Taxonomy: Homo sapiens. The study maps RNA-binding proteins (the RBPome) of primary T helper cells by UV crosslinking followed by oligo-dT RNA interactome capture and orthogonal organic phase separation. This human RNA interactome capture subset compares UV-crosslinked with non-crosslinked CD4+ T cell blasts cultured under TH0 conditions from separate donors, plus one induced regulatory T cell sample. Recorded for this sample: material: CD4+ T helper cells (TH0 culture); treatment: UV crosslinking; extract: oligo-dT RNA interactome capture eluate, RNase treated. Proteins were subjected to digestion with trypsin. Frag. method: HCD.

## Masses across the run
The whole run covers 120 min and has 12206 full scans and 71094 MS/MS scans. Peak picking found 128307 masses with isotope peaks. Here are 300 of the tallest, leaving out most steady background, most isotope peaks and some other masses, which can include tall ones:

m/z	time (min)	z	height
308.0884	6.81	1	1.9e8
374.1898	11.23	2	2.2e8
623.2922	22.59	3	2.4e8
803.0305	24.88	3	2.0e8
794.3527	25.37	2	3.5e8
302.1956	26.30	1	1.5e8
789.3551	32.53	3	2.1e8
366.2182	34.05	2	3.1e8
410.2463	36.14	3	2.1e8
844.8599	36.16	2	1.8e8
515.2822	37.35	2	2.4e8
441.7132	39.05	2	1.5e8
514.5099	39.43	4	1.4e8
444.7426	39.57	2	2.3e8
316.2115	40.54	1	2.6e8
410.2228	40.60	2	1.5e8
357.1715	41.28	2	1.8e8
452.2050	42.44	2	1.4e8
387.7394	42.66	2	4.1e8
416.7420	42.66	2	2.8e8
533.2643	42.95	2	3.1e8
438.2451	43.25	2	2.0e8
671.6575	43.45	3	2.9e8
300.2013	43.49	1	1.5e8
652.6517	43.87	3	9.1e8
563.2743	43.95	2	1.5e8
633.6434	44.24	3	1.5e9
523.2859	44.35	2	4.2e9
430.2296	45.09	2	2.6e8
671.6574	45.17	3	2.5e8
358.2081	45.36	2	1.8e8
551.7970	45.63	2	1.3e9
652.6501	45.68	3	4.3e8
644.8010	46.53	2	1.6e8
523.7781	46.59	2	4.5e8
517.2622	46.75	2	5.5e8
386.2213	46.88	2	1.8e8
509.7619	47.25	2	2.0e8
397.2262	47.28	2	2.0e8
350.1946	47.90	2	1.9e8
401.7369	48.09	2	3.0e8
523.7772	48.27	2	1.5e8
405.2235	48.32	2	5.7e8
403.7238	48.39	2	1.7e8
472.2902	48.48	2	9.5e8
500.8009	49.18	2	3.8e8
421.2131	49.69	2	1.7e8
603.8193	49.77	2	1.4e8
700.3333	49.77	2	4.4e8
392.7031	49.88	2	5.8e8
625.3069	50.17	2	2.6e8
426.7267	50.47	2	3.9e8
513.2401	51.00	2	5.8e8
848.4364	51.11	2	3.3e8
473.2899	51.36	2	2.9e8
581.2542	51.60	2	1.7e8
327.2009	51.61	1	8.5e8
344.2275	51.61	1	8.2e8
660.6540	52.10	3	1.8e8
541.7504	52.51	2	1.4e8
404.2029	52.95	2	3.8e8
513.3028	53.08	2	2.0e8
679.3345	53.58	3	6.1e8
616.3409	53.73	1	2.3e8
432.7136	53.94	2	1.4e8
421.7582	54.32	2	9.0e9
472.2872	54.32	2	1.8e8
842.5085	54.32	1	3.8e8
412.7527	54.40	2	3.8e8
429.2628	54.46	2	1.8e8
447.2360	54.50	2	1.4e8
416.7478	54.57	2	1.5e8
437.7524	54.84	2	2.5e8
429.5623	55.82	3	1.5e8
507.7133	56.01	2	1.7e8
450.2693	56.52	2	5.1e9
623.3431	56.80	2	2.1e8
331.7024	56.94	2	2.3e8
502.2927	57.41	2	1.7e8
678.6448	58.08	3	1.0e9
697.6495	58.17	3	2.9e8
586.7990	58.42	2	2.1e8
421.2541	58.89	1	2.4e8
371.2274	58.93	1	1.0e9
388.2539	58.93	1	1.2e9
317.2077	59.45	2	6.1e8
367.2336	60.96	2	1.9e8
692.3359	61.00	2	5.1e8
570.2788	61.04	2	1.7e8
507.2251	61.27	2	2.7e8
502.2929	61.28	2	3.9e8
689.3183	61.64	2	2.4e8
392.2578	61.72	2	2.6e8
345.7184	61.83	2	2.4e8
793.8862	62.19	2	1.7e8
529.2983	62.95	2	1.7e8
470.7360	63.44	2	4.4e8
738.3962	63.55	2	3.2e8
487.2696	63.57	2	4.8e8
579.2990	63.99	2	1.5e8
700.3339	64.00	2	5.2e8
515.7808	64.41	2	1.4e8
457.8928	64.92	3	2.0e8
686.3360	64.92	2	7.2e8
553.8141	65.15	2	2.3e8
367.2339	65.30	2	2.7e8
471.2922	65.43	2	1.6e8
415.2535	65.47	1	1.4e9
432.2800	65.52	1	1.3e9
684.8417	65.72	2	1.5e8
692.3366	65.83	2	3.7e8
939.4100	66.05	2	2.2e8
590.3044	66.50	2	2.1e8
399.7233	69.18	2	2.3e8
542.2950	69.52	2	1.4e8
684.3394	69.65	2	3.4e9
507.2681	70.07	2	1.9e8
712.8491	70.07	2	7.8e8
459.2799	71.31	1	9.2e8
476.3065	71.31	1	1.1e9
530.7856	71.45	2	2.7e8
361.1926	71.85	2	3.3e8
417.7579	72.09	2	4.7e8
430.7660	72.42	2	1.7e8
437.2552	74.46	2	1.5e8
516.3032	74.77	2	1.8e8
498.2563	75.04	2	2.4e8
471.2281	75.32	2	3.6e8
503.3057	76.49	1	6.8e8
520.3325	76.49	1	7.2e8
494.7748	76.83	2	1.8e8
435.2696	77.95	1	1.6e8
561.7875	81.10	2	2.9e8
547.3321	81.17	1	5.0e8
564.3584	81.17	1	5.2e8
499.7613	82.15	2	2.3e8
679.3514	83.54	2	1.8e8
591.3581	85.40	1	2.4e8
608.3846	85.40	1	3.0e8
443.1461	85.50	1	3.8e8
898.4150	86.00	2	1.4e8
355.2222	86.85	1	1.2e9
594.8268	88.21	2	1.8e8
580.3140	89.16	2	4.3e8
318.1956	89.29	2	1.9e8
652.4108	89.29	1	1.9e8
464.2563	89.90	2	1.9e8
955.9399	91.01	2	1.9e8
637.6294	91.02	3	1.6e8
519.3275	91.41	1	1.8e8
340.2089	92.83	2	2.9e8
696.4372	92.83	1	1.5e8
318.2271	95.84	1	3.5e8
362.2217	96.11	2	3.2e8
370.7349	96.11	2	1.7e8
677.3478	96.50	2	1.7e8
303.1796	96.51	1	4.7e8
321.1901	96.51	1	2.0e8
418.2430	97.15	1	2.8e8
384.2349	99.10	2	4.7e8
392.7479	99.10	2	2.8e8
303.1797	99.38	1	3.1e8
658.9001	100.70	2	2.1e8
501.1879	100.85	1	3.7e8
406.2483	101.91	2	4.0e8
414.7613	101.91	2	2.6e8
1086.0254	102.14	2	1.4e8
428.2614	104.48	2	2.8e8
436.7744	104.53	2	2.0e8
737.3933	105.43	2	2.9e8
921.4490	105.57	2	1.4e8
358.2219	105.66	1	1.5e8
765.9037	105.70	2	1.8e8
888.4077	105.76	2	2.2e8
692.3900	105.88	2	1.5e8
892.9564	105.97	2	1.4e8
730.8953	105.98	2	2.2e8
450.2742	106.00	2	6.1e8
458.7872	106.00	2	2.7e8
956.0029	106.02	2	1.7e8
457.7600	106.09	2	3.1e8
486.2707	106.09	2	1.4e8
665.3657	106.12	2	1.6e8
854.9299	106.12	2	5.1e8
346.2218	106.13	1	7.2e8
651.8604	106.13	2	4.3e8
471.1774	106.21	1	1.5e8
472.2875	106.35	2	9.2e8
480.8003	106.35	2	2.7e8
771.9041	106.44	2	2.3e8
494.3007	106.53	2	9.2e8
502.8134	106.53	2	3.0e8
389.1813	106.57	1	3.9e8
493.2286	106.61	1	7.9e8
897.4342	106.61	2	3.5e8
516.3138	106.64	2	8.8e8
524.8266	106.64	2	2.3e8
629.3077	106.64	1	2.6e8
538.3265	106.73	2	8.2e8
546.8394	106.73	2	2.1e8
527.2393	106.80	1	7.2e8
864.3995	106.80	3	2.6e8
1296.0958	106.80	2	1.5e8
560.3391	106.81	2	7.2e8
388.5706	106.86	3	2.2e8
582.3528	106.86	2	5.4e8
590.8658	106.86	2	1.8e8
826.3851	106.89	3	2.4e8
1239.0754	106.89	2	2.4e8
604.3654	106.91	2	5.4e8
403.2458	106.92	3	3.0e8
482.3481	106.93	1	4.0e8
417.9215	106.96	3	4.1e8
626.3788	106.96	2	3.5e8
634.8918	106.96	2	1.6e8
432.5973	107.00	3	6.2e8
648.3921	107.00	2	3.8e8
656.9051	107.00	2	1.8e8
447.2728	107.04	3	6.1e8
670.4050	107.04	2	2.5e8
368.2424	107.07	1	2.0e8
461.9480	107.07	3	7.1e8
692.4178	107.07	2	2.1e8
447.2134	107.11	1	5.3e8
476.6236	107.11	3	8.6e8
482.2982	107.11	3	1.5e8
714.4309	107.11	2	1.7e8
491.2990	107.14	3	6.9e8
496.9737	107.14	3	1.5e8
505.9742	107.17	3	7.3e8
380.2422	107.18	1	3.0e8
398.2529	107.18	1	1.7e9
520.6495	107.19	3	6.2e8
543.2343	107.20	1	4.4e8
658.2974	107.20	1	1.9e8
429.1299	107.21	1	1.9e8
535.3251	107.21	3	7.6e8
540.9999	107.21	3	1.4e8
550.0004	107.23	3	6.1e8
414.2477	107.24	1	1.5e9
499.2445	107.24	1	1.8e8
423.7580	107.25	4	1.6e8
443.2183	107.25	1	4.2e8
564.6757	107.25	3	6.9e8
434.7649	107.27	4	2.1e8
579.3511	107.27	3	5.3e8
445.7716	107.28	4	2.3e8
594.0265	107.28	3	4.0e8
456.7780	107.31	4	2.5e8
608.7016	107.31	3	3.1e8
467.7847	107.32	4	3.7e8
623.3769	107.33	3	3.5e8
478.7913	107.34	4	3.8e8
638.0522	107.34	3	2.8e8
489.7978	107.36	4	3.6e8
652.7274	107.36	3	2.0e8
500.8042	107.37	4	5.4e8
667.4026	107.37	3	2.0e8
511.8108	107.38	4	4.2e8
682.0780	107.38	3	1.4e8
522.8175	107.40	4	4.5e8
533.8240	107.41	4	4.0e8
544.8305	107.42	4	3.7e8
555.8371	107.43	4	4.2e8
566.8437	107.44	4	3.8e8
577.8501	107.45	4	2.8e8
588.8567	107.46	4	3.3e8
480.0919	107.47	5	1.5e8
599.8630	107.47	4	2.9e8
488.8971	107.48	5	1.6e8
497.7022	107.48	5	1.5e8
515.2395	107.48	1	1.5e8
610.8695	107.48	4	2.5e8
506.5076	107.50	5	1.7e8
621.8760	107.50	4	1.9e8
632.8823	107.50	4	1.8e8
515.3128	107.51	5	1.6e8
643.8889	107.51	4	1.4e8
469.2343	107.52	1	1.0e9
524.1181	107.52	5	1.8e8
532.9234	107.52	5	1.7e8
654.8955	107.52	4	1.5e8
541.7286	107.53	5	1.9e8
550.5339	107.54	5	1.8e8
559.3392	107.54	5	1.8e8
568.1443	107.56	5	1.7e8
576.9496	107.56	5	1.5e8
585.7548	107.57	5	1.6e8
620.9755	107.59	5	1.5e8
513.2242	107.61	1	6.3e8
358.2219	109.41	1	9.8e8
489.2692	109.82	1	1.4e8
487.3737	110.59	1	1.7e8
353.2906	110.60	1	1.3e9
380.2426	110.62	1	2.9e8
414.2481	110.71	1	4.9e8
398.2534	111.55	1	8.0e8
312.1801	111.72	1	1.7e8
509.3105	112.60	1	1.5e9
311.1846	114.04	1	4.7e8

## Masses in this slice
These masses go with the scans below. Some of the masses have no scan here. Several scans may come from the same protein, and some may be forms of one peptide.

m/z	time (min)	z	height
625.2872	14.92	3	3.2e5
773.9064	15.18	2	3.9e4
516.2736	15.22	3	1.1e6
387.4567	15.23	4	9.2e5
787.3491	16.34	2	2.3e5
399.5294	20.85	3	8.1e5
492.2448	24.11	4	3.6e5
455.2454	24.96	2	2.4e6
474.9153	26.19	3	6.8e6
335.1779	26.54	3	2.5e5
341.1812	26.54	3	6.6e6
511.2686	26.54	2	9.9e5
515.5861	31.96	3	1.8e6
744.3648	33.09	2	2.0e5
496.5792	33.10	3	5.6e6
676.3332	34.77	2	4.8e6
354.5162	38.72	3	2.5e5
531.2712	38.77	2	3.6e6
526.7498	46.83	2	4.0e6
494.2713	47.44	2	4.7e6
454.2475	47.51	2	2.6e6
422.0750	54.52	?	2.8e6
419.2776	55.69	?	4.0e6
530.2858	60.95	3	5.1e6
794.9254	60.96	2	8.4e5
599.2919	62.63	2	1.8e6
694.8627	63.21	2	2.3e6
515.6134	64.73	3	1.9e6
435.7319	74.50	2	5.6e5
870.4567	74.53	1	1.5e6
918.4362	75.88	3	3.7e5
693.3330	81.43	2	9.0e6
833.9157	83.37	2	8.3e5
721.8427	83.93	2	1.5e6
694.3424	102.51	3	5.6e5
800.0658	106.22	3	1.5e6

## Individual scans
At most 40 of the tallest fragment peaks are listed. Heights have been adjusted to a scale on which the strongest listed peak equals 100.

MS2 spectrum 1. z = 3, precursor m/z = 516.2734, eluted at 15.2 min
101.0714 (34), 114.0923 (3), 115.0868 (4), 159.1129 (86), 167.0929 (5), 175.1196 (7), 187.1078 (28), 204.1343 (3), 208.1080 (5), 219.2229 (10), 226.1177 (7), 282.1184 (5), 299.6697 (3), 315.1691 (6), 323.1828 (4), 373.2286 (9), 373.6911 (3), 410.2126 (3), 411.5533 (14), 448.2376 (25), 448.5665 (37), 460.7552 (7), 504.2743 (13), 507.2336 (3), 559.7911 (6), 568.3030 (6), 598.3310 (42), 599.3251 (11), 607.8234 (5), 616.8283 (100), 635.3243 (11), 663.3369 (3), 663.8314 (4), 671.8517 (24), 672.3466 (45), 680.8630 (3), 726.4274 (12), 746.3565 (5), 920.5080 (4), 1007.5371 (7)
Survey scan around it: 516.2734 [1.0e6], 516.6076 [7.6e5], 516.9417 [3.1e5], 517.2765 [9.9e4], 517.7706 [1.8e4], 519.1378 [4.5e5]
Best match: SVQPQSH[+57.0215]KPQPTR
How sure: 90%
Source protein: La-related protein 1 (LARP1, Q6PKG0)
Explained peaks: 101.07 [Imm-Q] | 159.11 [a2] | 175.12 [y1] | 187.11 [b2] | 226.12 [int. QP] | 282.12 [int. SH[+57.0215]] | 299.67 [y5^2] | 315.17 [b3] | 323.18 [int. H[+57.0215]K] | 410.21 [int. SH[+57.0215]K] | 411.55 [y10^3] | 460.76 [y7^2] | 504.27 [y8^2] | 507.23 [int. PQSH[+57.0215]] | 559.79 [y9-17^2] | 568.30 [y9^2] | 598.33 [y5] | 607.82 [y10-18^2] | 616.83 [y10^2] | 635.32 [int. PQSH[+57.0215]K] | 671.85 [y11-18^2] | 672.35 [y11-17^2] | 680.86 [y11^2] | 726.43 [y6] | 920.51 [y7] | 1007.54 [y8]

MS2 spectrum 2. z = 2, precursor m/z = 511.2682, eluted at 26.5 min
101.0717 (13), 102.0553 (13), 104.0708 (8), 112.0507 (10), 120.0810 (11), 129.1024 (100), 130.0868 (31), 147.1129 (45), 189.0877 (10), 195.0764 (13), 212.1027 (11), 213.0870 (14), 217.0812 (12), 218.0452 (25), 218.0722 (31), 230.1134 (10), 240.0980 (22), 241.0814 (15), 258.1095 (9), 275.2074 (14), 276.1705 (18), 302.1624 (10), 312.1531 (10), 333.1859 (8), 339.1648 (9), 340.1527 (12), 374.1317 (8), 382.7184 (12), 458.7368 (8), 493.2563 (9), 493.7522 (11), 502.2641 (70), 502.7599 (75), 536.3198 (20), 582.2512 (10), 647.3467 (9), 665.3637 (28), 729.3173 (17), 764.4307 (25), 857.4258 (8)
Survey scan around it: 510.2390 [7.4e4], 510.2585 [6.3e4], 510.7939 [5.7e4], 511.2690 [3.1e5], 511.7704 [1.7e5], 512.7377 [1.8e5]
Best match: QEVENFKK
How sure: 98%
Source protein: La-related protein 1 (LARP1, Q6PKG0) (or a close relative)
Explained peaks: 101.07 [a1] | 102.06 [Imm-E] | 120.08 [Imm-F] | 129.10 [y1-18] | 130.09 [y1-17] | 147.11 [y1] | 230.11 [a2] | 240.10 [b2-18] | 241.08 [b2-17] | 258.11 [b2] | 275.21 [y2] | 276.17 [int. FK] | 333.19 [y5^2] | 339.16 [b3-18] | 340.15 [b3-17] | 382.72 [y6^2] | 502.26 [precursor-18^2] | 502.76 [precursor-17^2] | 536.32 [y4] | 582.25 [b5-18] | 647.35 [y5-18] | 665.36 [y5] | 729.32 [b6-18] | 764.43 [y6] | 857.43 [b7-18]

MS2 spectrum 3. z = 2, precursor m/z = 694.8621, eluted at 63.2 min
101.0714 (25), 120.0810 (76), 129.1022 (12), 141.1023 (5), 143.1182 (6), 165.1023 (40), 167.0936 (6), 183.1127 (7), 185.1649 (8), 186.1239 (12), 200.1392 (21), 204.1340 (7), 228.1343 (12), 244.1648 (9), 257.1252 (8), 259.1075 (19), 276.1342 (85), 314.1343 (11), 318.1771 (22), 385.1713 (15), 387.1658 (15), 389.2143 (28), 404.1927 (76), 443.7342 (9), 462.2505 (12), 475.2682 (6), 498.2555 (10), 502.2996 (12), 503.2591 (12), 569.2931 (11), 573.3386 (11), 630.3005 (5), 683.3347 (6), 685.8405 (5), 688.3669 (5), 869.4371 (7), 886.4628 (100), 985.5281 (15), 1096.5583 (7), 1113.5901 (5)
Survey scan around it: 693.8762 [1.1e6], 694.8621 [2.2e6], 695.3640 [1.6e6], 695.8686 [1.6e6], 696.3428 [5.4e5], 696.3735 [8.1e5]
Best match: unknown

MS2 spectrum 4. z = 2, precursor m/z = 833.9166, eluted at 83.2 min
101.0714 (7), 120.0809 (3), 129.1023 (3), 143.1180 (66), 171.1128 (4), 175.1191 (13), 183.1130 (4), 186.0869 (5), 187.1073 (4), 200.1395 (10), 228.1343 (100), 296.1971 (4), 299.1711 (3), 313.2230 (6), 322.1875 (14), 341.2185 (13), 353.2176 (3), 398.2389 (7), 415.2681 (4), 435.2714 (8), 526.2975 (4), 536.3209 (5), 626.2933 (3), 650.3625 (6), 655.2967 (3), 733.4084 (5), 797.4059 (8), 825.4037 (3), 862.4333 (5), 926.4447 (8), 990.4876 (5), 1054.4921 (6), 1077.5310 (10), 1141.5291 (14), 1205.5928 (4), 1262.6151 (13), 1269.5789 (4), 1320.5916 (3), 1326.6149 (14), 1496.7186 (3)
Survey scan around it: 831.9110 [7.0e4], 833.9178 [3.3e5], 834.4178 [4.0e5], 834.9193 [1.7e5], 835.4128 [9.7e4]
Best match: [+57.0215]-LGIGQSQEM[+15.9949]NTLFR
How sure: 90%
Source protein: La-related protein 1 (LARP1, Q6PKG0) (or a close relative)
Explained peaks: 101.07 [Imm-Q] | 120.08 [Imm-F] | 143.12 [a1] | 171.11 [b1] | 175.12 [y1] | 186.09 [int. GQ] | 200.14 [a2] | 228.13 [b2] | 299.17 [int. IGQ] | 313.22 [a3] | 322.19 [y2] | 341.22 [b3] | 398.24 [b4] | 435.27 [y3] | 526.30 [b5] | 536.32 [y4] | 626.29 [y10-18^2] | 650.36 [y5] | 655.30 [y11-17^2] | 797.41 [y6] | 825.40 [precursor-17^2] | 926.44 [y7] | 1054.49 [y8] | 1077.53 [y9-64] | 1141.53 [y9] | 1205.59 [y10-64] | 1262.62 [y11-64] | 1269.58 [y10] | 1326.61 [y11] | 1496.72 [y13]

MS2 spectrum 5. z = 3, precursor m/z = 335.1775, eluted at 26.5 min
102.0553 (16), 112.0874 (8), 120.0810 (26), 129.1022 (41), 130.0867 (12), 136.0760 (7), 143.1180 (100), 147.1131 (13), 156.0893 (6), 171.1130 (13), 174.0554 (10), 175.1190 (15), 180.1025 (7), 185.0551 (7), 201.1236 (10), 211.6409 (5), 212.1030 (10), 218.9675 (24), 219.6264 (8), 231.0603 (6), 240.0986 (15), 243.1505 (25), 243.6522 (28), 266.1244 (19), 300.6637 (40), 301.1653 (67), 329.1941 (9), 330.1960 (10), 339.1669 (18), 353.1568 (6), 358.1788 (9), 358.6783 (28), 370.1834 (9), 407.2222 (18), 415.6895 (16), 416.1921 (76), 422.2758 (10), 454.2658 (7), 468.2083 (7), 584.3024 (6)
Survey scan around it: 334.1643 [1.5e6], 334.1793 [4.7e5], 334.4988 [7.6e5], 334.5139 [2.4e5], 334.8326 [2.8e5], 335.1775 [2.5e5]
Best match: QEVE[-18.0106]NFKK
How sure: 25%
Close rivals: QE[-18.0106]VENFKK (prob. 15%); none of these (prob. 60%)
Source protein: La-related protein 1 (LARP1, Q6PKG0) (or a close relative), if the peptide is right
Explained peaks under the best match: 102.06 [Imm-E] | 120.08 [Imm-F] | 129.10 [y1-18] | 130.09 [y1-17] | 147.11 [y1] | 211.64 [y3^2] | 240.10 [b2-18] | 339.17 [b3-18] | 422.28 [y3] | 468.21 [b4]

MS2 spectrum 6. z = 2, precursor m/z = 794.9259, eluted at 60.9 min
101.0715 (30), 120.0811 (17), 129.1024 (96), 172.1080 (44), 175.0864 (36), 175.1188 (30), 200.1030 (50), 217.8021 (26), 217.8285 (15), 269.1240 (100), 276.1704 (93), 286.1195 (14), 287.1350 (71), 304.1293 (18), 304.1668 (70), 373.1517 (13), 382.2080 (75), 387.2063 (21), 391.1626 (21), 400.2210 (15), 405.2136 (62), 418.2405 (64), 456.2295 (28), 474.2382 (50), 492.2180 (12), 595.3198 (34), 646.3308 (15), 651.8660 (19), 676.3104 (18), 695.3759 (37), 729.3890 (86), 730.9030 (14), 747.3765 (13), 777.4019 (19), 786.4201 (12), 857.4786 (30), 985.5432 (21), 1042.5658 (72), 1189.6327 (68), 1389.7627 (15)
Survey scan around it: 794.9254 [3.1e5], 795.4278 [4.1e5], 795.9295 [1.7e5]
Best match: [+57.0215]-AASIFGGAKPVDTAAR
How sure: 85%
Close rivals: none of these (prob. 15%)
Source protein: Eukaryotic translation initiation factor 4B (EIF4B, P23588)
Explained peaks: 101.07 [a1] | 120.08 [Imm-F] | 172.11 [a2] | 175.12 [y1] | 200.10 [b2] | 269.12 [b3-18] | 287.14 [b3] | 382.21 [b4-18] | 400.22 [b4] | 405.21 [int. SIFG] | 418.24 [y4] | 595.32 [y12^2] | 651.87 [y13^2] | 695.38 [y14^2] | 729.39 [y7] | 730.90 [y15^2] | 786.42 [precursor-17^2] | 857.48 [y8] | 985.54 [y10] | 1042.57 [y11] | 1189.63 [y12]

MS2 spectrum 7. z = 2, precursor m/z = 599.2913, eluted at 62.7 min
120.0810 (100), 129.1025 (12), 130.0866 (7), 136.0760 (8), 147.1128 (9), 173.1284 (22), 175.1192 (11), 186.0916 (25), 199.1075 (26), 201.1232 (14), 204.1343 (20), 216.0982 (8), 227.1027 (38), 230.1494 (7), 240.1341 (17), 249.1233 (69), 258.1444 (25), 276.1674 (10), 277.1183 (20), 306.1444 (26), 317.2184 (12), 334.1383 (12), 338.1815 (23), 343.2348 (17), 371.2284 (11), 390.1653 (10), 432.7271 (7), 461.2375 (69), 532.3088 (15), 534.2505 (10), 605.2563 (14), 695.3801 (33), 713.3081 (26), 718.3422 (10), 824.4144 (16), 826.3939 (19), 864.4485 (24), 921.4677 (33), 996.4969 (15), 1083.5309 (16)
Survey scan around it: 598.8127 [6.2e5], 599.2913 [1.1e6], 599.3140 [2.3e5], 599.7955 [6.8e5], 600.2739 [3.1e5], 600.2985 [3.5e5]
Best match: none found

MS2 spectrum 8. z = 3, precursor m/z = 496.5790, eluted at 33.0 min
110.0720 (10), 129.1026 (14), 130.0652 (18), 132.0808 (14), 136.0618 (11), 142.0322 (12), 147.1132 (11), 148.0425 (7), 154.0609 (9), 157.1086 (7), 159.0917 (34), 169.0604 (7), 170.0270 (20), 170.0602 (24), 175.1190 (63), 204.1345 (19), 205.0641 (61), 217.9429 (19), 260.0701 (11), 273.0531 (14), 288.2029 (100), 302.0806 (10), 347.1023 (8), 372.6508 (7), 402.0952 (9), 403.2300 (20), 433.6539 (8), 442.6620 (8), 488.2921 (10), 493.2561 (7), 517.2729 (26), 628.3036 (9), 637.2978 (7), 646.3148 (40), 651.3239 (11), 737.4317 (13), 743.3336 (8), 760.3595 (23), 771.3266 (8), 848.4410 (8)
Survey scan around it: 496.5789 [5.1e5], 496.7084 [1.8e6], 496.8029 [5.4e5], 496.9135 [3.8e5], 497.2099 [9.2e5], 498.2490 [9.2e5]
Best match: WTSQHSNTQTLGK
How sure: 90%
Source protein: La-related protein 1 (LARP1, Q6PKG0)
Explained peaks: 110.07 [Imm-H] | 129.10 [y1-18] | 147.11 [y1] | 159.09 [Imm-W] | 204.13 [y2] | 493.26 [y9^2] | 651.32 [y12^2] | 848.44 [y8]

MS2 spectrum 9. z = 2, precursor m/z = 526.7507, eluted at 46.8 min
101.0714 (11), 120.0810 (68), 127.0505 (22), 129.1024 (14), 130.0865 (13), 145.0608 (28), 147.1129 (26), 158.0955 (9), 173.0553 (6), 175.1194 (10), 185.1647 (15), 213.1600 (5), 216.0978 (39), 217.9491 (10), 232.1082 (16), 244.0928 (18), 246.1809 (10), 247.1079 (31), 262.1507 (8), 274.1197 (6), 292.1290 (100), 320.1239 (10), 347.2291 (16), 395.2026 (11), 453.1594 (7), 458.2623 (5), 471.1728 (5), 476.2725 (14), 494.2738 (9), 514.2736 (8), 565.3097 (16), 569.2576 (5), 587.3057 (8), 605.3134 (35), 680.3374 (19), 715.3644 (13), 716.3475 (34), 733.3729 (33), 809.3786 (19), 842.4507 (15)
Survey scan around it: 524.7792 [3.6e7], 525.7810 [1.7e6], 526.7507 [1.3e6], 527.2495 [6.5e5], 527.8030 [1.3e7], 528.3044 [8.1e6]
Best match: [+57.0215]-DFQEETVK
How sure: 80%
Close rivals: D[+57.0215]FQEETVK (prob. 10%)
Source protein: La-related protein 1 (LARP1, Q6PKG0)
Explained peaks under the best match: 101.07 [Imm-Q] | 120.08 [Imm-F] | 129.10 [y1-18] | 130.09 [y1-17] | 145.06 [a1] | 147.11 [y1] | 173.06 [b1] | 246.18 [y2] | 292.13 [a2] | 320.12 [b2] | 347.23 [y3] | 458.26 [y4-18] | 476.27 [y4] | 587.31 [y5-18] | 605.31 [y5] | 715.36 [y6-18] | 716.35 [y6-17] | 733.37 [y6]

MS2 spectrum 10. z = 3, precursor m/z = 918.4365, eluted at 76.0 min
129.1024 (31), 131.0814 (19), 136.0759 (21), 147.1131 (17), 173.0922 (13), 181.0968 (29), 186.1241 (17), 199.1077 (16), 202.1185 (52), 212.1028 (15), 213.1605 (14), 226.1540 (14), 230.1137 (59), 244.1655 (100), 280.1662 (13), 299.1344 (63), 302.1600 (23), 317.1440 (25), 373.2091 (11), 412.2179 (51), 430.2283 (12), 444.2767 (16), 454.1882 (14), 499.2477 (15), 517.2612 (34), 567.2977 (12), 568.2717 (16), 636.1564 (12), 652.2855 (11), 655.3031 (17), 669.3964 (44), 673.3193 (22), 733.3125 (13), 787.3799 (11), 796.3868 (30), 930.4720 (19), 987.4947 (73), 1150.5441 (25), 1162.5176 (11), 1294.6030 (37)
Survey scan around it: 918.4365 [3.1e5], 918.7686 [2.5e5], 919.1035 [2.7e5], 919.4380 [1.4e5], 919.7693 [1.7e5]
Best match: [+57.0215]-TASISSSPSEGTPTVGSYGC[+57.0215]TPQSLPK
How sure: 75%
Close rivals: none of these (prob. 25%)
Source protein: La-related protein 1 (LARP1, Q6PKG0), if the peptide is right
Explained peaks: 129.10 [y1-18] | 131.08 [a1] | 136.08 [Imm-Y] | 147.11 [y1] | 181.10 [int. TP-18] | 199.11 [int. TP] | 202.12 [a2] | 212.10 [b2-18] | 226.15 [y2-18] | 230.11 [b2] | 244.17 [y2] | 299.13 [b3-18] | 317.14 [b3] | 412.22 [b4-18] | 430.23 [b4] | 444.28 [y4] | 499.25 [b5-18] | 517.26 [b5] | 669.40 [y6] | 673.32 [b7-18] | 787.38 [y15-18^2] | 796.39 [y15^2] | 930.47 [y8] | 987.49 [y9] | 1150.54 [y10] | 1162.52 [b12] | 1294.60 [y12]

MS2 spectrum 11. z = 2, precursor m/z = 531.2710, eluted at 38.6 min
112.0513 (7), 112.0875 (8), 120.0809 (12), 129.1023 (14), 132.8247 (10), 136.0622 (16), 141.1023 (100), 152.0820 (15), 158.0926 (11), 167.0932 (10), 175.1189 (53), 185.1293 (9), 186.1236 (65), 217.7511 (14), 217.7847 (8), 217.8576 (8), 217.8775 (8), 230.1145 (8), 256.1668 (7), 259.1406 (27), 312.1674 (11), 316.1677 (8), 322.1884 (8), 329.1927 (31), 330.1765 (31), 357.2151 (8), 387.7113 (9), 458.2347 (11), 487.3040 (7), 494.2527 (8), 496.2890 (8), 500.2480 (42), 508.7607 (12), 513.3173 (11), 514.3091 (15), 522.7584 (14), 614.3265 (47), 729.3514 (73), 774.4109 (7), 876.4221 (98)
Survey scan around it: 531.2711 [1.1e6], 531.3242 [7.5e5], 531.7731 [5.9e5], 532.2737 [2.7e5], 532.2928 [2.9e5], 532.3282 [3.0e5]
Best match: [+57.0215]-KFDGVEGPR
How sure: 85%
Close rivals: none of these (prob. 15%)
Source protein: La-related protein 1 (LARP1, Q6PKG0)
Explained peaks: 112.09 [Imm-R-17] | 120.08 [Imm-F] | 158.09 [y1-17] | 175.12 [y1] | 186.12 [b1] | 312.17 [y3-17] | 316.17 [b2-17] | 329.19 [y3] | 458.23 [y4] | 522.76 [precursor-17^2] | 614.33 [y6] | 729.35 [y7] | 876.42 [y8]

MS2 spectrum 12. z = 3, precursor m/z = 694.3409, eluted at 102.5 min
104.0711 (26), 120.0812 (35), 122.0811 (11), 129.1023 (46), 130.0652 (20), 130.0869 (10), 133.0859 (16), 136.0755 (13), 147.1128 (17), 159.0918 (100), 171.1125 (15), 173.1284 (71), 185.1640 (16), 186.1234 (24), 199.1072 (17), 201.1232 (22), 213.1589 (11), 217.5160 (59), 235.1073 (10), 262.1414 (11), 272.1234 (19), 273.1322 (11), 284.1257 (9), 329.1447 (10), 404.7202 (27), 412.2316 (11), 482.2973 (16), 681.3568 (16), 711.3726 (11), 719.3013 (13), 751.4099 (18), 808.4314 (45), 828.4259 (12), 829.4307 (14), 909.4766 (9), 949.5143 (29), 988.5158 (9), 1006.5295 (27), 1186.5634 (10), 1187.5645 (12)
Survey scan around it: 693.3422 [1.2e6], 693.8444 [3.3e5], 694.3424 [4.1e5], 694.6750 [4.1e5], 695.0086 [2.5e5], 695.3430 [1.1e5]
Best match: VGDFGDAINWPTPGEIAH[+57.0215]K
How sure: 40%
Close rivals: none of these (prob. 60%)
Source protein: La-related protein 1 (LARP1, Q6PKG0), if the peptide is right
Explained peaks: 120.08 [Imm-F] | 129.10 [a2] | 130.09 [y1-17] | 147.11 [y1] | 159.09 [Imm-W] | 171.11 [int. PT-28] | 199.11 [int. PT] | 272.12 [b3] | 284.13 [int. PGE] | 404.72 [y7^2] | 412.23 [y3] | 711.37 [y6] | 808.43 [y7] | 909.48 [y8] | 988.52 [y9-18] | 1006.53 [y9]

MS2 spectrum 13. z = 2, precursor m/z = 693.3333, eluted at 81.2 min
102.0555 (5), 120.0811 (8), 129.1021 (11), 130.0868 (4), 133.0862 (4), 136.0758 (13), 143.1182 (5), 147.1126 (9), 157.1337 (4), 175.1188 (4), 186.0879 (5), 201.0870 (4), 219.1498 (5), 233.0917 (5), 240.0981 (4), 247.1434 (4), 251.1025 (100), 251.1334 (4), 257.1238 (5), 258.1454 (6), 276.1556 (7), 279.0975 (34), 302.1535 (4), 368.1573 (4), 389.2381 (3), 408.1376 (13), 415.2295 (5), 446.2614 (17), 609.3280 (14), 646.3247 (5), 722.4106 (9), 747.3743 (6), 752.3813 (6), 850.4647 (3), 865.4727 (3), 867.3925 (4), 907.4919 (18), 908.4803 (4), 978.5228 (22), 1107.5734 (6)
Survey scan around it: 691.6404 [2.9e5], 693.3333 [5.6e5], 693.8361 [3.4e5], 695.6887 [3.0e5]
Best match: DYEAGQLYGLEK
How sure: 99%
Source protein: La-related protein 1 (LARP1, Q6PKG0)
Explained peaks: 102.06 [Imm-E] | 129.10 [y1-18] | 130.09 [y1-17] | 136.08 [Imm-Y] | 147.11 [y1] | 186.09 [int. GQ] | 201.09 [int. EA] | 251.10 [a2] | 257.12 [int. AGQ] | 258.15 [y2-18] | 276.16 [y2] | 279.10 [b2] | 389.24 [y3] | 408.14 [b3] | 446.26 [y4] | 609.33 [y5] | 722.41 [y6] | 850.46 [y7] | 907.49 [y8] | 978.52 [y9] | 1107.57 [y10]

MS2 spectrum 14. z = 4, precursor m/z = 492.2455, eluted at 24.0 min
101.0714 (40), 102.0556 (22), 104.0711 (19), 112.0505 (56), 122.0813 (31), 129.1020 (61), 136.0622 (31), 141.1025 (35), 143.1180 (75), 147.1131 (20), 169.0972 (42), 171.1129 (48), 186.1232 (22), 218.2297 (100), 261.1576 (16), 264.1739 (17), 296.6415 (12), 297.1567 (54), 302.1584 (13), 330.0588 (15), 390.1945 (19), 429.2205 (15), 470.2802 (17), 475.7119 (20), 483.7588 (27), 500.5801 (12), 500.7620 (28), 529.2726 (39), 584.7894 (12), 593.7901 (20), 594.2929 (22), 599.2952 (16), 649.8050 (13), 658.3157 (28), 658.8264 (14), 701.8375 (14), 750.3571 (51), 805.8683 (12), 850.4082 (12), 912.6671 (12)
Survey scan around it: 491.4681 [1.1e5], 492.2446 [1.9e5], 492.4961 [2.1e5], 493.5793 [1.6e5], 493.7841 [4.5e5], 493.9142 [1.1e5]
Best match: VAPAQPSEEGPGRKD[+57.0215]ENK
How sure: 40%
Close rivals: VAPAQPSEEGPGRKDE[+57.0215]NK (prob. 20%); VAPAQPSEEGPGRK[+57.0215]DENK (prob. 10%); none of these (prob. 30%)
Source protein: Eukaryotic translation initiation factor 4B (EIF4B, P23588), if the peptide is right
Explained peaks under the best match: 101.07 [Imm-Q] | 102.06 [Imm-E] | 129.10 [y1-18] | 143.12 [a2] | 147.11 [y1] | 171.11 [b2] | 261.16 [y2] | 297.16 [int. PAQ] | 390.19 [y3] | 500.58 [y13^3] | 500.76 [y8^2] | 529.27 [y9^2] | 584.79 [y10-18^2] | 593.79 [y10^2] | 594.29 [y10^2 iso1] | 599.30 [y16^3] | 649.81 [y11-17^2] | 658.32 [y11^2] | 701.84 [y12^2] | 750.36 [y13^2] | 805.87 [y14-17^2]

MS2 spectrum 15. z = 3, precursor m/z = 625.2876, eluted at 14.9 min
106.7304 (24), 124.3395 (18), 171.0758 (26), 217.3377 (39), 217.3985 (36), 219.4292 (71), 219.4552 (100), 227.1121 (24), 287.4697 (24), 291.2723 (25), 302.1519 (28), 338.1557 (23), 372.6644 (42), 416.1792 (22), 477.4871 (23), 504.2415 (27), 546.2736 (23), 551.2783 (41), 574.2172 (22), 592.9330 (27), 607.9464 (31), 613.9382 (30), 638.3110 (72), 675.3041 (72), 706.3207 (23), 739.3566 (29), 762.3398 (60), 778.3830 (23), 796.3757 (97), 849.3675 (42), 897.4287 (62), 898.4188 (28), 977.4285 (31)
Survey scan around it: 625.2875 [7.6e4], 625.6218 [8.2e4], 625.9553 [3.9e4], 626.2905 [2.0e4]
Best match: [+57.0215]-SRTGSESSQTGTSTTSSR
How sure: 65%
Close rivals: SRTGSE[+57.0215]SSQTGTSTTSSR (prob. 5%); none of these (prob. 30%)
Source protein: Eukaryotic translation initiation factor 4B (EIF4B, P23588), if the peptide is right
Explained peaks under the best match: 338.16 [b6^2] | 372.66 [b7-18^2] | 416.18 [b8-18^2] | 504.24 [y10-18^2] | 551.28 [y5] | 638.31 [y6] | 675.30 [b6] | 739.36 [y7] | 762.34 [b7] | 796.38 [y8] | 849.37 [b8] | 897.43 [y9] | 977.43 [b9]

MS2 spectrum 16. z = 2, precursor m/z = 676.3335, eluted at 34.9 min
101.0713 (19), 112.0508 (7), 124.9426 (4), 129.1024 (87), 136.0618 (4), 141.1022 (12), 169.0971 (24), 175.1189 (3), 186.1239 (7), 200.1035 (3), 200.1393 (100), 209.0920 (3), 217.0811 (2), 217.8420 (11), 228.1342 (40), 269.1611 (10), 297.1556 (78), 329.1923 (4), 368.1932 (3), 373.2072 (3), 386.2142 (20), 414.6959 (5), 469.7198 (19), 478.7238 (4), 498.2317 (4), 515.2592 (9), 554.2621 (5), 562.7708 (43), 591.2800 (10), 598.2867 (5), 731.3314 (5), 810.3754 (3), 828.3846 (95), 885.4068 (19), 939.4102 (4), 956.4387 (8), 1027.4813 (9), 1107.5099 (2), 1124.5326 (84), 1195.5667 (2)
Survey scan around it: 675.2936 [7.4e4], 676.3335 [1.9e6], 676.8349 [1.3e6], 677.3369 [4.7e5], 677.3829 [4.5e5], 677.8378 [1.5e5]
Best match: [+57.0215]-VAPAQPSEEGPGR
How sure: 80%
Close rivals: none of these (prob. 20%)
Source protein: Eukaryotic translation initiation factor 4B (EIF4B, P23588), if the peptide is right
Explained peaks: 101.07 [Imm-Q] | 129.10 [a1] | 141.10 [int. AP-28] | 169.10 [int. AP] | 175.12 [y1] | 200.10 [int. AQ] | 200.14 [a2] | 217.08 [int. SE] | 228.13 [b2] | 297.16 [int. PAQ] | 329.19 [y3] | 368.19 [int. APAQ] | 386.21 [y4] | 414.70 [y8^2] | 469.72 [y9-18^2] | 478.72 [y9^2] | 498.23 [y5-17] | 515.26 [y5] | 554.26 [y11-17^2] | 562.77 [y11^2] | 598.29 [y12^2] | 731.33 [y7] | 810.38 [y8-18] | 828.38 [y8] | 939.41 [y9-17] | 956.44 [y9] | 1027.48 [y10] | 1107.51 [y11-17] | 1124.53 [y11] | 1195.57 [y12]

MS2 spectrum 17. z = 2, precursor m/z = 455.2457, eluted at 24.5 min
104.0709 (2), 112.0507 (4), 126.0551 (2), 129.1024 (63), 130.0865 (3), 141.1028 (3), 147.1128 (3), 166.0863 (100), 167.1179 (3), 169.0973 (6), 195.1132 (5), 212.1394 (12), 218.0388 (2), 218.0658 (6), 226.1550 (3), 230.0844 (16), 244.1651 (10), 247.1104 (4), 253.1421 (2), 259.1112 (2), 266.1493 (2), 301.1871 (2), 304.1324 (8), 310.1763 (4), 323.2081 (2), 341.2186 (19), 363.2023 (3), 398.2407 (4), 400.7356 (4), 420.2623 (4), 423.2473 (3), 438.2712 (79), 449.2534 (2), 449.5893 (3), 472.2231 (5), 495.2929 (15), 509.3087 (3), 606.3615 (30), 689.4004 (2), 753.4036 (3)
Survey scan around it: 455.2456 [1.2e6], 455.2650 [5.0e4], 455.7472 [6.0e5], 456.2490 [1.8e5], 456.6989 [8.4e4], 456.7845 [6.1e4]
Best match: [+57.0215]-VM[+15.9949]PAPPPK
How sure: 90%
Source protein: Eukaryotic translation initiation factor 4B (EIF4B, P23588)
Explained peaks: 129.10 [a1] | 130.09 [y1-17] | 141.10 [int. PA-28] | 147.11 [y1] | 167.12 [int. PP-28] | 169.10 [int. PA] | 195.11 [int. PP] | 226.16 [y2-18] | 244.17 [y2] | 266.15 [int. PAP] | 304.13 [b2] | 323.21 [y3-18] | 341.22 [y3] | 363.20 [int. PAPP] | 420.26 [y4-18] | 423.25 [precursor-64^2] | 438.27 [y4] | 472.22 [b4] | 509.31 [y5] | 606.36 [y6] | 689.40 [y7-64] | 753.40 [y7]

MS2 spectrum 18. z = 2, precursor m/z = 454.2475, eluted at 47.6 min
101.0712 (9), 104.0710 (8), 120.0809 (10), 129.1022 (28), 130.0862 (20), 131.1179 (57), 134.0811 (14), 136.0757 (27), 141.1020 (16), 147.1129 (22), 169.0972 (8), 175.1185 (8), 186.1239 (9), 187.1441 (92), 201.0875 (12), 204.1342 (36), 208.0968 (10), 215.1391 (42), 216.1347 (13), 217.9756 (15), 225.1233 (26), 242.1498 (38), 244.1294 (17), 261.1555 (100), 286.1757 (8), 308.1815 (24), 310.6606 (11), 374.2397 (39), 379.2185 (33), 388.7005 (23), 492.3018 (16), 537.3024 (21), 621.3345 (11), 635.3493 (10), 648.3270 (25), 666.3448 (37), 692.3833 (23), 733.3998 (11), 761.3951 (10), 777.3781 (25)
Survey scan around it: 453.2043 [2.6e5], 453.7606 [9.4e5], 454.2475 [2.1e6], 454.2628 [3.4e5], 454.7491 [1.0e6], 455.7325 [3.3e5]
Best match: no confident match

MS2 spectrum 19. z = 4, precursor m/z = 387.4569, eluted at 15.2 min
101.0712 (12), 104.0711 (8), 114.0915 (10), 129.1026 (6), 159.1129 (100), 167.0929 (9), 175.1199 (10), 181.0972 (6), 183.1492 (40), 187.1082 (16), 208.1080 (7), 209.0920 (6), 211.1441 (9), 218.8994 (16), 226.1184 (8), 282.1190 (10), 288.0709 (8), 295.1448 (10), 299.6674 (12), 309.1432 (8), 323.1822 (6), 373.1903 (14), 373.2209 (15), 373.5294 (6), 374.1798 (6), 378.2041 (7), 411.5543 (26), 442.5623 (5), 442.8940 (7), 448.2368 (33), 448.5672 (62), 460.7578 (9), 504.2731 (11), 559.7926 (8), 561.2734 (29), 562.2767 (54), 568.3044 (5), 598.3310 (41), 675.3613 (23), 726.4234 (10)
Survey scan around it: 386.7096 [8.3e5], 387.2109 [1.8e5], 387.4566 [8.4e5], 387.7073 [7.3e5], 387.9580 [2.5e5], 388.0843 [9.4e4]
Same neutral mass as scan 1, in a different charge state and at about the same time. Recurring here: scan 1's y1, y5, y5^2, y6, y7^2, y8^2, y9^2 and y10^3.
Best match: SVQPQSH[+57.0215]KPQPTR
How sure: 90%
Source protein: La-related protein 1 (LARP1, Q6PKG0)
Explained peaks: 101.07 [Imm-Q] | 159.11 [a2] | 175.12 [y1] | 187.11 [b2] | 299.67 [y5^2] | 373.22 [y3] | 411.55 [y10^3] | 460.76 [y7^2] | 504.27 [y8^2] | 559.79 [y9-17^2] | 568.30 [y9^2] | 598.33 [y5] | 726.42 [y6]

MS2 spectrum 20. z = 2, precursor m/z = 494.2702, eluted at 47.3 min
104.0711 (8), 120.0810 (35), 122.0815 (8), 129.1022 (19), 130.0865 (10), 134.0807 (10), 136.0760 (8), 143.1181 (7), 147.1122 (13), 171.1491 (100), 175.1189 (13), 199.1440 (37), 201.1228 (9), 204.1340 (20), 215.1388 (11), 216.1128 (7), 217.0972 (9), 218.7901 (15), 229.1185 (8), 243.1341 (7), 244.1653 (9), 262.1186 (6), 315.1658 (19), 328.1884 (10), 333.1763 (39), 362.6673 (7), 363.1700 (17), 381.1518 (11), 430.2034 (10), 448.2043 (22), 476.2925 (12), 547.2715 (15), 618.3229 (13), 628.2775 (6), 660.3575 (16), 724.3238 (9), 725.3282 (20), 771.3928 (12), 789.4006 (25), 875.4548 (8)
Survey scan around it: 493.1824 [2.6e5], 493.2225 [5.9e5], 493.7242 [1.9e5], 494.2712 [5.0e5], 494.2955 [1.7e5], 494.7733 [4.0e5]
Best match: VVEIVDE[+57.0215]K
How sure: 75%
Close rivals: none of these (prob. 25%)
Source protein: La-related protein 1 (LARP1, Q6PKG0), if the peptide is right
Explained peaks: 129.10 [y1-18] | 130.09 [y1-17] | 147.11 [y1] | 171.15 [a2] | 199.14 [b2] | 201.12 [int. VE-28] | 215.14 [int. EI-28] | 229.12 [int. VE] | 243.13 [int. EI] | 315.17 [y2-18] | 328.19 [b3] | 333.18 [y2] | 448.20 [y3] | 547.27 [y4] | 660.36 [y5] | 771.39 [y6-18] | 789.40 [y6]

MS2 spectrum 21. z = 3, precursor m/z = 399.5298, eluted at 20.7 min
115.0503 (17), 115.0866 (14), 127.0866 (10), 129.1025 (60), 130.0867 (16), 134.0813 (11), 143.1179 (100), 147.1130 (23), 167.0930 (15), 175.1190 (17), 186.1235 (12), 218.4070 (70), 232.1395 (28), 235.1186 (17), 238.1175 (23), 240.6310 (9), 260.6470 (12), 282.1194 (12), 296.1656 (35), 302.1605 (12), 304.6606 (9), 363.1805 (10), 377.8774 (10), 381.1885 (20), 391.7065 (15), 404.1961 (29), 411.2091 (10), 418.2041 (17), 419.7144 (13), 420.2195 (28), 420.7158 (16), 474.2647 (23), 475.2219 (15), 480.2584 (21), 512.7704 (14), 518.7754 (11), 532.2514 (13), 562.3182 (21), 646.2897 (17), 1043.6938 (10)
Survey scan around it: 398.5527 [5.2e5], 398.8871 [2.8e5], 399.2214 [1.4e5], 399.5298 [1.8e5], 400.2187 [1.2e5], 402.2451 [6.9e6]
Best match: H[+57.0215]SVVAGGGGGEGR
How sure: 45%
Close rivals: [+57.0215]-HSVVAGGGGGEGR (prob. 25%); none of these (prob. 30%)
Source protein: La-related protein 1 (LARP1, Q6PKG0), if the peptide is right
Explained peaks under the best match: 167.09 [a1] | 175.12 [y1] | 232.14 [y2] | 238.12 [y5^2] | 240.63 [b4^2] | 282.12 [b2] | 304.66 [b6^2] | 363.18 [b3-18] | 381.19 [b3] | 418.20 [y4] | 475.22 [y5] | 480.26 [b4] | 532.25 [y6] | 646.29 [y8]

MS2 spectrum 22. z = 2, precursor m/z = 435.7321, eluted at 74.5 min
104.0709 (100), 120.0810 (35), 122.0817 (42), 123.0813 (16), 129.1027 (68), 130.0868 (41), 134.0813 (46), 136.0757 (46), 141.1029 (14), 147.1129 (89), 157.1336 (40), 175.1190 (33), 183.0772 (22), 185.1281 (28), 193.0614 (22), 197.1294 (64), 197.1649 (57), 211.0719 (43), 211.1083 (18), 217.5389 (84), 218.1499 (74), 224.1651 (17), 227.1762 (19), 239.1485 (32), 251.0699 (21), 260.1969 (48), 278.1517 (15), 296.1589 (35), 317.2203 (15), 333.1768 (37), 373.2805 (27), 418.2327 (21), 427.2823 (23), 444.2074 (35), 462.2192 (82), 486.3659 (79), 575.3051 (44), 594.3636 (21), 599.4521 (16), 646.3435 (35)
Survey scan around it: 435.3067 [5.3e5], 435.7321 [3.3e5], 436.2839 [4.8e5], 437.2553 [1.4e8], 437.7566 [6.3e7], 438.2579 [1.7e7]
Best match: [-17.0265]-QLALEDAK
How sure: 99%
Source protein: La-related protein 1 (LARP1, Q6PKG0)
Explained peaks: 129.10 [y1-18] | 130.09 [y1-17] | 147.11 [y1] | 197.13 [a2] | 218.15 [y2] | 278.15 [b3-18] | 296.16 [b3] | 333.18 [y3] | 444.21 [y4-18] | 462.22 [y4] | 575.31 [y5] | 646.34 [y6]

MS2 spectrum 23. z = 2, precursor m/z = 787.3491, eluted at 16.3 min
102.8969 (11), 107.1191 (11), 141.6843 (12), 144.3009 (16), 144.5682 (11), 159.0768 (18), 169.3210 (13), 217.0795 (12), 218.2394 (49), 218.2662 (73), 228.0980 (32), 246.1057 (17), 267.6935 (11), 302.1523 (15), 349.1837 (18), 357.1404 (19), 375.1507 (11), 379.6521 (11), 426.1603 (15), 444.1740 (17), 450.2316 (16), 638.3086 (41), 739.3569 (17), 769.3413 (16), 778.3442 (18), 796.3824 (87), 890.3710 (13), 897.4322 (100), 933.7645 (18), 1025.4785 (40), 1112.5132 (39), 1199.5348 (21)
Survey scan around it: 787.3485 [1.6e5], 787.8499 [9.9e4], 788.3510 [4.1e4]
Best match: TGSESSQTGTSTTSSR
How sure: 99%
Source protein: Eukaryotic translation initiation factor 4B (EIF4B, P23588)
Explained peaks: 159.08 [b2] | 217.08 [int. SE] | 228.10 [b3-18] | 246.11 [b3] | 349.18 [y3] | 357.14 [b4-18] | 375.15 [b4] | 444.17 [b5-18] | 450.23 [y4] | 638.31 [y6] | 739.36 [y7] | 778.34 [precursor-18^2] | 796.38 [y8] | 897.43 [y9] | 1025.48 [y10] | 1112.51 [y11] | 1199.53 [y12]

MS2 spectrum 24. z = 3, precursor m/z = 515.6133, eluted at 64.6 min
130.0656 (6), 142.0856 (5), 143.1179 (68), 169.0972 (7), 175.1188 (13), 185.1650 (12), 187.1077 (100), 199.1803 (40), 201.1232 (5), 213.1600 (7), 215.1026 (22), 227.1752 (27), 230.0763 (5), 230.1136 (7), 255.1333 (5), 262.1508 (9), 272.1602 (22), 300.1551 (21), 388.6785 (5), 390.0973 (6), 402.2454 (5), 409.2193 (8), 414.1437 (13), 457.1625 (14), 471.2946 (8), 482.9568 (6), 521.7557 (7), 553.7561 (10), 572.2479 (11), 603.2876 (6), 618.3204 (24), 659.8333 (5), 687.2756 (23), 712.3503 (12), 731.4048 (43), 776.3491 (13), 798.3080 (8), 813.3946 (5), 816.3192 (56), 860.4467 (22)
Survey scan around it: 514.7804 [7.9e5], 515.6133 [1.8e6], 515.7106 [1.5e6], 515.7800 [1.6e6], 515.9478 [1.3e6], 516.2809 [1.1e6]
Best match: ILIVTQTPH[+57.0215]YM[+15.9949]R
How sure: 40%
Close rivals: none of these (prob. 60%)
Source protein: La-related protein 1 (LARP1, Q6PKG0), if the peptide is right
Explained peaks: 175.12 [y1] | 199.18 [a2] | 227.18 [b2] | 388.68 [y5^2] | 521.76 [y8-64^2] | 553.76 [y8^2] | 603.29 [y9^2] | 659.83 [y10^2] | 712.35 [y5-64] | 776.35 [y5] | 813.39 [y6-64]

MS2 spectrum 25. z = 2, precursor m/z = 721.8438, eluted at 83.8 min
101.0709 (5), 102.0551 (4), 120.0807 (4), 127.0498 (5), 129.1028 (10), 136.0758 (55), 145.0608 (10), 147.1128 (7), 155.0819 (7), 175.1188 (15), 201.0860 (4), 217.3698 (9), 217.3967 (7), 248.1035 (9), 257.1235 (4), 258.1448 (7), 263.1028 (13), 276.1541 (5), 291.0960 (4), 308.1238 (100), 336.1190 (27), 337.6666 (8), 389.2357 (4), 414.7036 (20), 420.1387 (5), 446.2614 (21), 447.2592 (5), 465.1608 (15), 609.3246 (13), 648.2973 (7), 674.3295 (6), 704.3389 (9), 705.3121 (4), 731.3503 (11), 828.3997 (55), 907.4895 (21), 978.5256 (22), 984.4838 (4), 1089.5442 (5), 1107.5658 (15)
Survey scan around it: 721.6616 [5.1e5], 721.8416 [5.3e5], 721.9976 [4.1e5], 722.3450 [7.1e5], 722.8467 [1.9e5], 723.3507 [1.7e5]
Best match: [+57.0215]-DYEAGQLYGLEK
How sure: 45%
Close rivals: D[+57.0215]YEAGQLYGLEK (prob. 25%); none of these (prob. 30%)
Source protein: La-related protein 1 (LARP1, Q6PKG0), if the peptide is right
Explained peaks under the best match: 101.07 [Imm-Q] | 102.06 [Imm-E] | 129.10 [y1-18] | 136.08 [Imm-Y] | 145.06 [a1] | 147.11 [y1] | 201.09 [int. EA] | 257.12 [int. AGQ] | 258.14 [y2-18] | 276.15 [y2] | 308.12 [a2] | 336.12 [b2] | 389.24 [y3] | 446.26 [y4] | 447.26 [int. LYGL] | 465.16 [b3] | 609.32 [y5] | 907.49 [y8] | 978.53 [y9] | 1107.57 [y10]

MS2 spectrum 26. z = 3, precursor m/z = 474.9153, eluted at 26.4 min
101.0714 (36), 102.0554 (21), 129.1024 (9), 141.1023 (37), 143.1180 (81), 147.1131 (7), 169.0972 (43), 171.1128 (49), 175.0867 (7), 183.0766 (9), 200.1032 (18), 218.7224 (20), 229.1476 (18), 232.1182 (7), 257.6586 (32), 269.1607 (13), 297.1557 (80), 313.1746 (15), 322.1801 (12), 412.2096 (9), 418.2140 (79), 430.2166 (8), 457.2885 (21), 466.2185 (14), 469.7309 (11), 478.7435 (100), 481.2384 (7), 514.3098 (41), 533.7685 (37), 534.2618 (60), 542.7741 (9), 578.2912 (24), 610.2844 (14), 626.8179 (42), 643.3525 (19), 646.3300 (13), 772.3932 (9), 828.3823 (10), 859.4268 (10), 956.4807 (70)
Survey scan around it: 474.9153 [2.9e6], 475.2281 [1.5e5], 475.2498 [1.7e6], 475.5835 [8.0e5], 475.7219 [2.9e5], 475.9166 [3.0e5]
Best match: VAPAQPSEEGPGRK
How sure: 99%
Source protein: Eukaryotic translation initiation factor 4B (EIF4B, P23588)
Explained peaks: 101.07 [Imm-Q] | 102.06 [Imm-E] | 129.10 [y1-18] | 141.10 [int. AP-28] | 143.12 [a2] | 147.11 [y1] | 169.10 [int. AP] | 171.11 [b2] | 200.10 [int. AQ] | 229.15 [y4^2] | 257.66 [y5^2] | 297.16 [int. PAQ] | 313.17 [y6-18^2] | 322.18 [y6^2] | 418.21 [y12^3] | 430.22 [y8^2] | 457.29 [y4] | 478.74 [y9^2] | 481.24 [int. PAQPS] | 514.31 [y5] | 533.77 [y10-18^2] | 534.26 [y10-17^2] | 542.77 [y10^2] | 578.29 [y11^2] | 610.28 [int. PAQPSE] | 626.82 [y12^2] | 643.35 [y6] | 772.39 [y7] | 859.43 [y8] | 956.48 [y9]

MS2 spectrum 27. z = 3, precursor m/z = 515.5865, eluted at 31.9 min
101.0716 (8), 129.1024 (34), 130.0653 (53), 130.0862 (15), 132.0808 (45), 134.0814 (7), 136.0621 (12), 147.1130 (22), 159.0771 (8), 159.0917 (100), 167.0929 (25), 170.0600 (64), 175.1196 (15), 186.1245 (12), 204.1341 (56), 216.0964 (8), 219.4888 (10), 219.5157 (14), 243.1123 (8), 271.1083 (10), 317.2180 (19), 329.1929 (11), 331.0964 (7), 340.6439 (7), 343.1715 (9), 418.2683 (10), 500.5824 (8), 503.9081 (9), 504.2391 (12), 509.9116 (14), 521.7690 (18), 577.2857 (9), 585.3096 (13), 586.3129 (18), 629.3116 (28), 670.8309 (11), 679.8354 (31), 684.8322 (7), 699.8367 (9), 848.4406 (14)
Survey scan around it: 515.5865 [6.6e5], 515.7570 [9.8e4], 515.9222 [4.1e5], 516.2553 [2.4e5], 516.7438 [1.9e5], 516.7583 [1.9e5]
Against scan 8, the neutral mass is about 57.02 Da heavier. Recurring here: scan 8's y1, y2 and y8. Shifted by that mass, divided by the ion's charge: that scan's y9^2 to 521.77, y12^2 to 679.84.
Best match: WTSQH[+57.0215]SNTQTLGK
How sure: 90%
Source protein: La-related protein 1 (LARP1, Q6PKG0)
Explained peaks: 101.07 [Imm-Q] | 129.10 [y1-18] | 130.09 [y1-17] | 147.11 [y1] | 159.09 [Imm-W] | 186.12 [y2-18] | 204.13 [y2] | 216.10 [int. SQ] | 317.22 [y3] | 340.64 [b5-17^2] | 418.27 [y4] | 509.91 [precursor-17^3] | 521.77 [y9^2] | 577.29 [y10-17^2] | 629.31 [y11^2] | 670.83 [y12-18^2] | 679.84 [y12^2] | 848.44 [y8]

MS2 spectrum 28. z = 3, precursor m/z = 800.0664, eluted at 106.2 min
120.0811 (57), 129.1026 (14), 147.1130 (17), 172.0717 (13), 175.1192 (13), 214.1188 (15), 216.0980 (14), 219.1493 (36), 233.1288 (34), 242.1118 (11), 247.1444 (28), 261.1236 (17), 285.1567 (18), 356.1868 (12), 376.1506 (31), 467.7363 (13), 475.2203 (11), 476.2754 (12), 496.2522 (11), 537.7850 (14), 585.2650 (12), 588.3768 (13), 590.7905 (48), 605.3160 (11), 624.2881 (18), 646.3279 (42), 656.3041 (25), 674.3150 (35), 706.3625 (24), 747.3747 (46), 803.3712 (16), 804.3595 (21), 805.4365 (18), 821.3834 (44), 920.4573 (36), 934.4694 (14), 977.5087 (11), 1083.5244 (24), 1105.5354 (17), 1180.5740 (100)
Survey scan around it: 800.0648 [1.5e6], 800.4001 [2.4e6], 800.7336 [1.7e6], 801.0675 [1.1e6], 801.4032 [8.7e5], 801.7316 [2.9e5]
Best match: [+57.0215]-SPPYTAFLGNLPYDVTEESIK
How sure: 60%
Close rivals: none of these (prob. 40%)
Source protein: Eukaryotic translation initiation factor 4B (EIF4B, P23588), if the peptide is right
Explained peaks: 120.08 [Imm-F] | 129.10 [y1-18] | 147.11 [y1] | 172.07 [int. GN] | 214.12 [a2] | 233.13 [int. PY-28] | 242.11 [b2] | 261.12 [int. PY] | 285.16 [int. LGN] | 376.15 [int. PYD] | 475.22 [int. PYDV] | 476.28 [y4] | 585.27 [b5-18] | 590.79 [y10^2] | 605.32 [y5] | 656.30 [b6-18] | 674.32 [b6] | 706.36 [y6] | 803.37 [b7-18] | 805.44 [y7] | 821.38 [b7] | 920.46 [y8] | 934.47 [b8] | 1083.52 [y9] | 1105.54 [b10] | 1180.57 [y10]

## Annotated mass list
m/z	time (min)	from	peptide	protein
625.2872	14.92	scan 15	[+57.0215]-SRTGSESSQTGTSTTSSR (uncertain)	EIF4B, if the peptide is right
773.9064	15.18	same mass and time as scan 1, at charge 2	SVQPQSH[+57.0215]KPQPTR	LARP1
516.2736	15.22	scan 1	SVQPQSH[+57.0215]KPQPTR	LARP1
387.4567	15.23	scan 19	SVQPQSH[+57.0215]KPQPTR	LARP1
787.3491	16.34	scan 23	TGSESSQTGTSTTSSR	EIF4B
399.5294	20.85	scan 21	H[+57.0215]SVVAGGGGGEGR (only a guess)	LARP1, if the peptide is right
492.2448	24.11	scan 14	VAPAQPSEEGPGRKD[+57.0215]ENK (only a guess)	EIF4B, if the peptide is right
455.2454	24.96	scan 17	[+57.0215]-VM[+15.9949]PAPPPK	EIF4B
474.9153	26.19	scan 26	VAPAQPSEEGPGRK	EIF4B
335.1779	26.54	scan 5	QEVE[-18.0106]NFKK (only a guess)	LARP1 (or a close relative), if the peptide is right
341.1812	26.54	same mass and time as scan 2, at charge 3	QEVENFKK	LARP1 (or a close relative)
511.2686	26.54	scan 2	QEVENFKK	LARP1 (or a close relative)
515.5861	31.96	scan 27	WTSQH[+57.0215]SNTQTLGK	LARP1
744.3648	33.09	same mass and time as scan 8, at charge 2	WTSQHSNTQTLGK	LARP1
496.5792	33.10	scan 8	WTSQHSNTQTLGK	LARP1
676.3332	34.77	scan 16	[+57.0215]-VAPAQPSEEGPGR (uncertain)	EIF4B, if the peptide is right
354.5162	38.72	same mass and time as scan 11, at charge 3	[+57.0215]-KFDGVEGPR	LARP1
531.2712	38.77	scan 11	[+57.0215]-KFDGVEGPR	LARP1
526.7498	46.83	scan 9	[+57.0215]-DFQEETVK (site uncertain)	LARP1
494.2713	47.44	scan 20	VVEIVDE[+57.0215]K (uncertain)	LARP1, if the peptide is right
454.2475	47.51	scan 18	not assigned	-
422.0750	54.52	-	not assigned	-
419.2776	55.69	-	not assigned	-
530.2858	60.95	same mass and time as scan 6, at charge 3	[+57.0215]-AASIFGGAKPVDTAAR	EIF4B
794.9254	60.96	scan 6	[+57.0215]-AASIFGGAKPVDTAAR	EIF4B
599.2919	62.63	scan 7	not assigned	-
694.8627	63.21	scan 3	not assigned	-
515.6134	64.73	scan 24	ILIVTQTPH[+57.0215]YM[+15.9949]R (only a guess)	LARP1, if the peptide is right
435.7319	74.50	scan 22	[-17.0265]-QLALEDAK	LARP1
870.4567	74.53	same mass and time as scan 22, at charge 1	[-17.0265]-QLALEDAK	LARP1
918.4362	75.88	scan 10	[+57.0215]-TASISSSPSEGTPTVGSYGC[+57.0215]TPQSLPK (uncertain)	LARP1, if the peptide is right
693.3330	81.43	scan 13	DYEAGQLYGLEK	LARP1
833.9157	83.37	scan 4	[+57.0215]-LGIGQSQEM[+15.9949]NTLFR	LARP1 (or a close relative)
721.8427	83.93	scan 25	[+57.0215]-DYEAGQLYGLEK (only a guess)	LARP1, if the peptide is right
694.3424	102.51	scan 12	VGDFGDAINWPTPGEIAH[+57.0215]K (only a guess)	LARP1, if the peptide is right
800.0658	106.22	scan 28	[+57.0215]-SPPYTAFLGNLPYDVTEESIK (uncertain)	EIF4B, if the peptide is right

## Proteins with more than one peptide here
- Scans 1, 2, 4, 8, 9, 11, 13, 19, 22 and 27: 8 peptides of La-related protein 1 (LARP1, Q6PKG0). These scans cover residues 186-198, 367-375, 704-711, 904-917, 937-944, 973-992 and 1084-1096 of its 1096 residues. 2 of the peptides could also come from a close relative. Scans 5, 10, 12, 20, 21, 24 and 25 may belong here too.
- Scans 6, 17, 23 and 26: 4 peptides of Eukaryotic translation initiation factor 4B (EIF4B, P23588). These scans cover residues 357-372, 420-435, 473-480 and 512-525 of its 611 residues. Scans 14, 15, 16 and 28 may belong here too.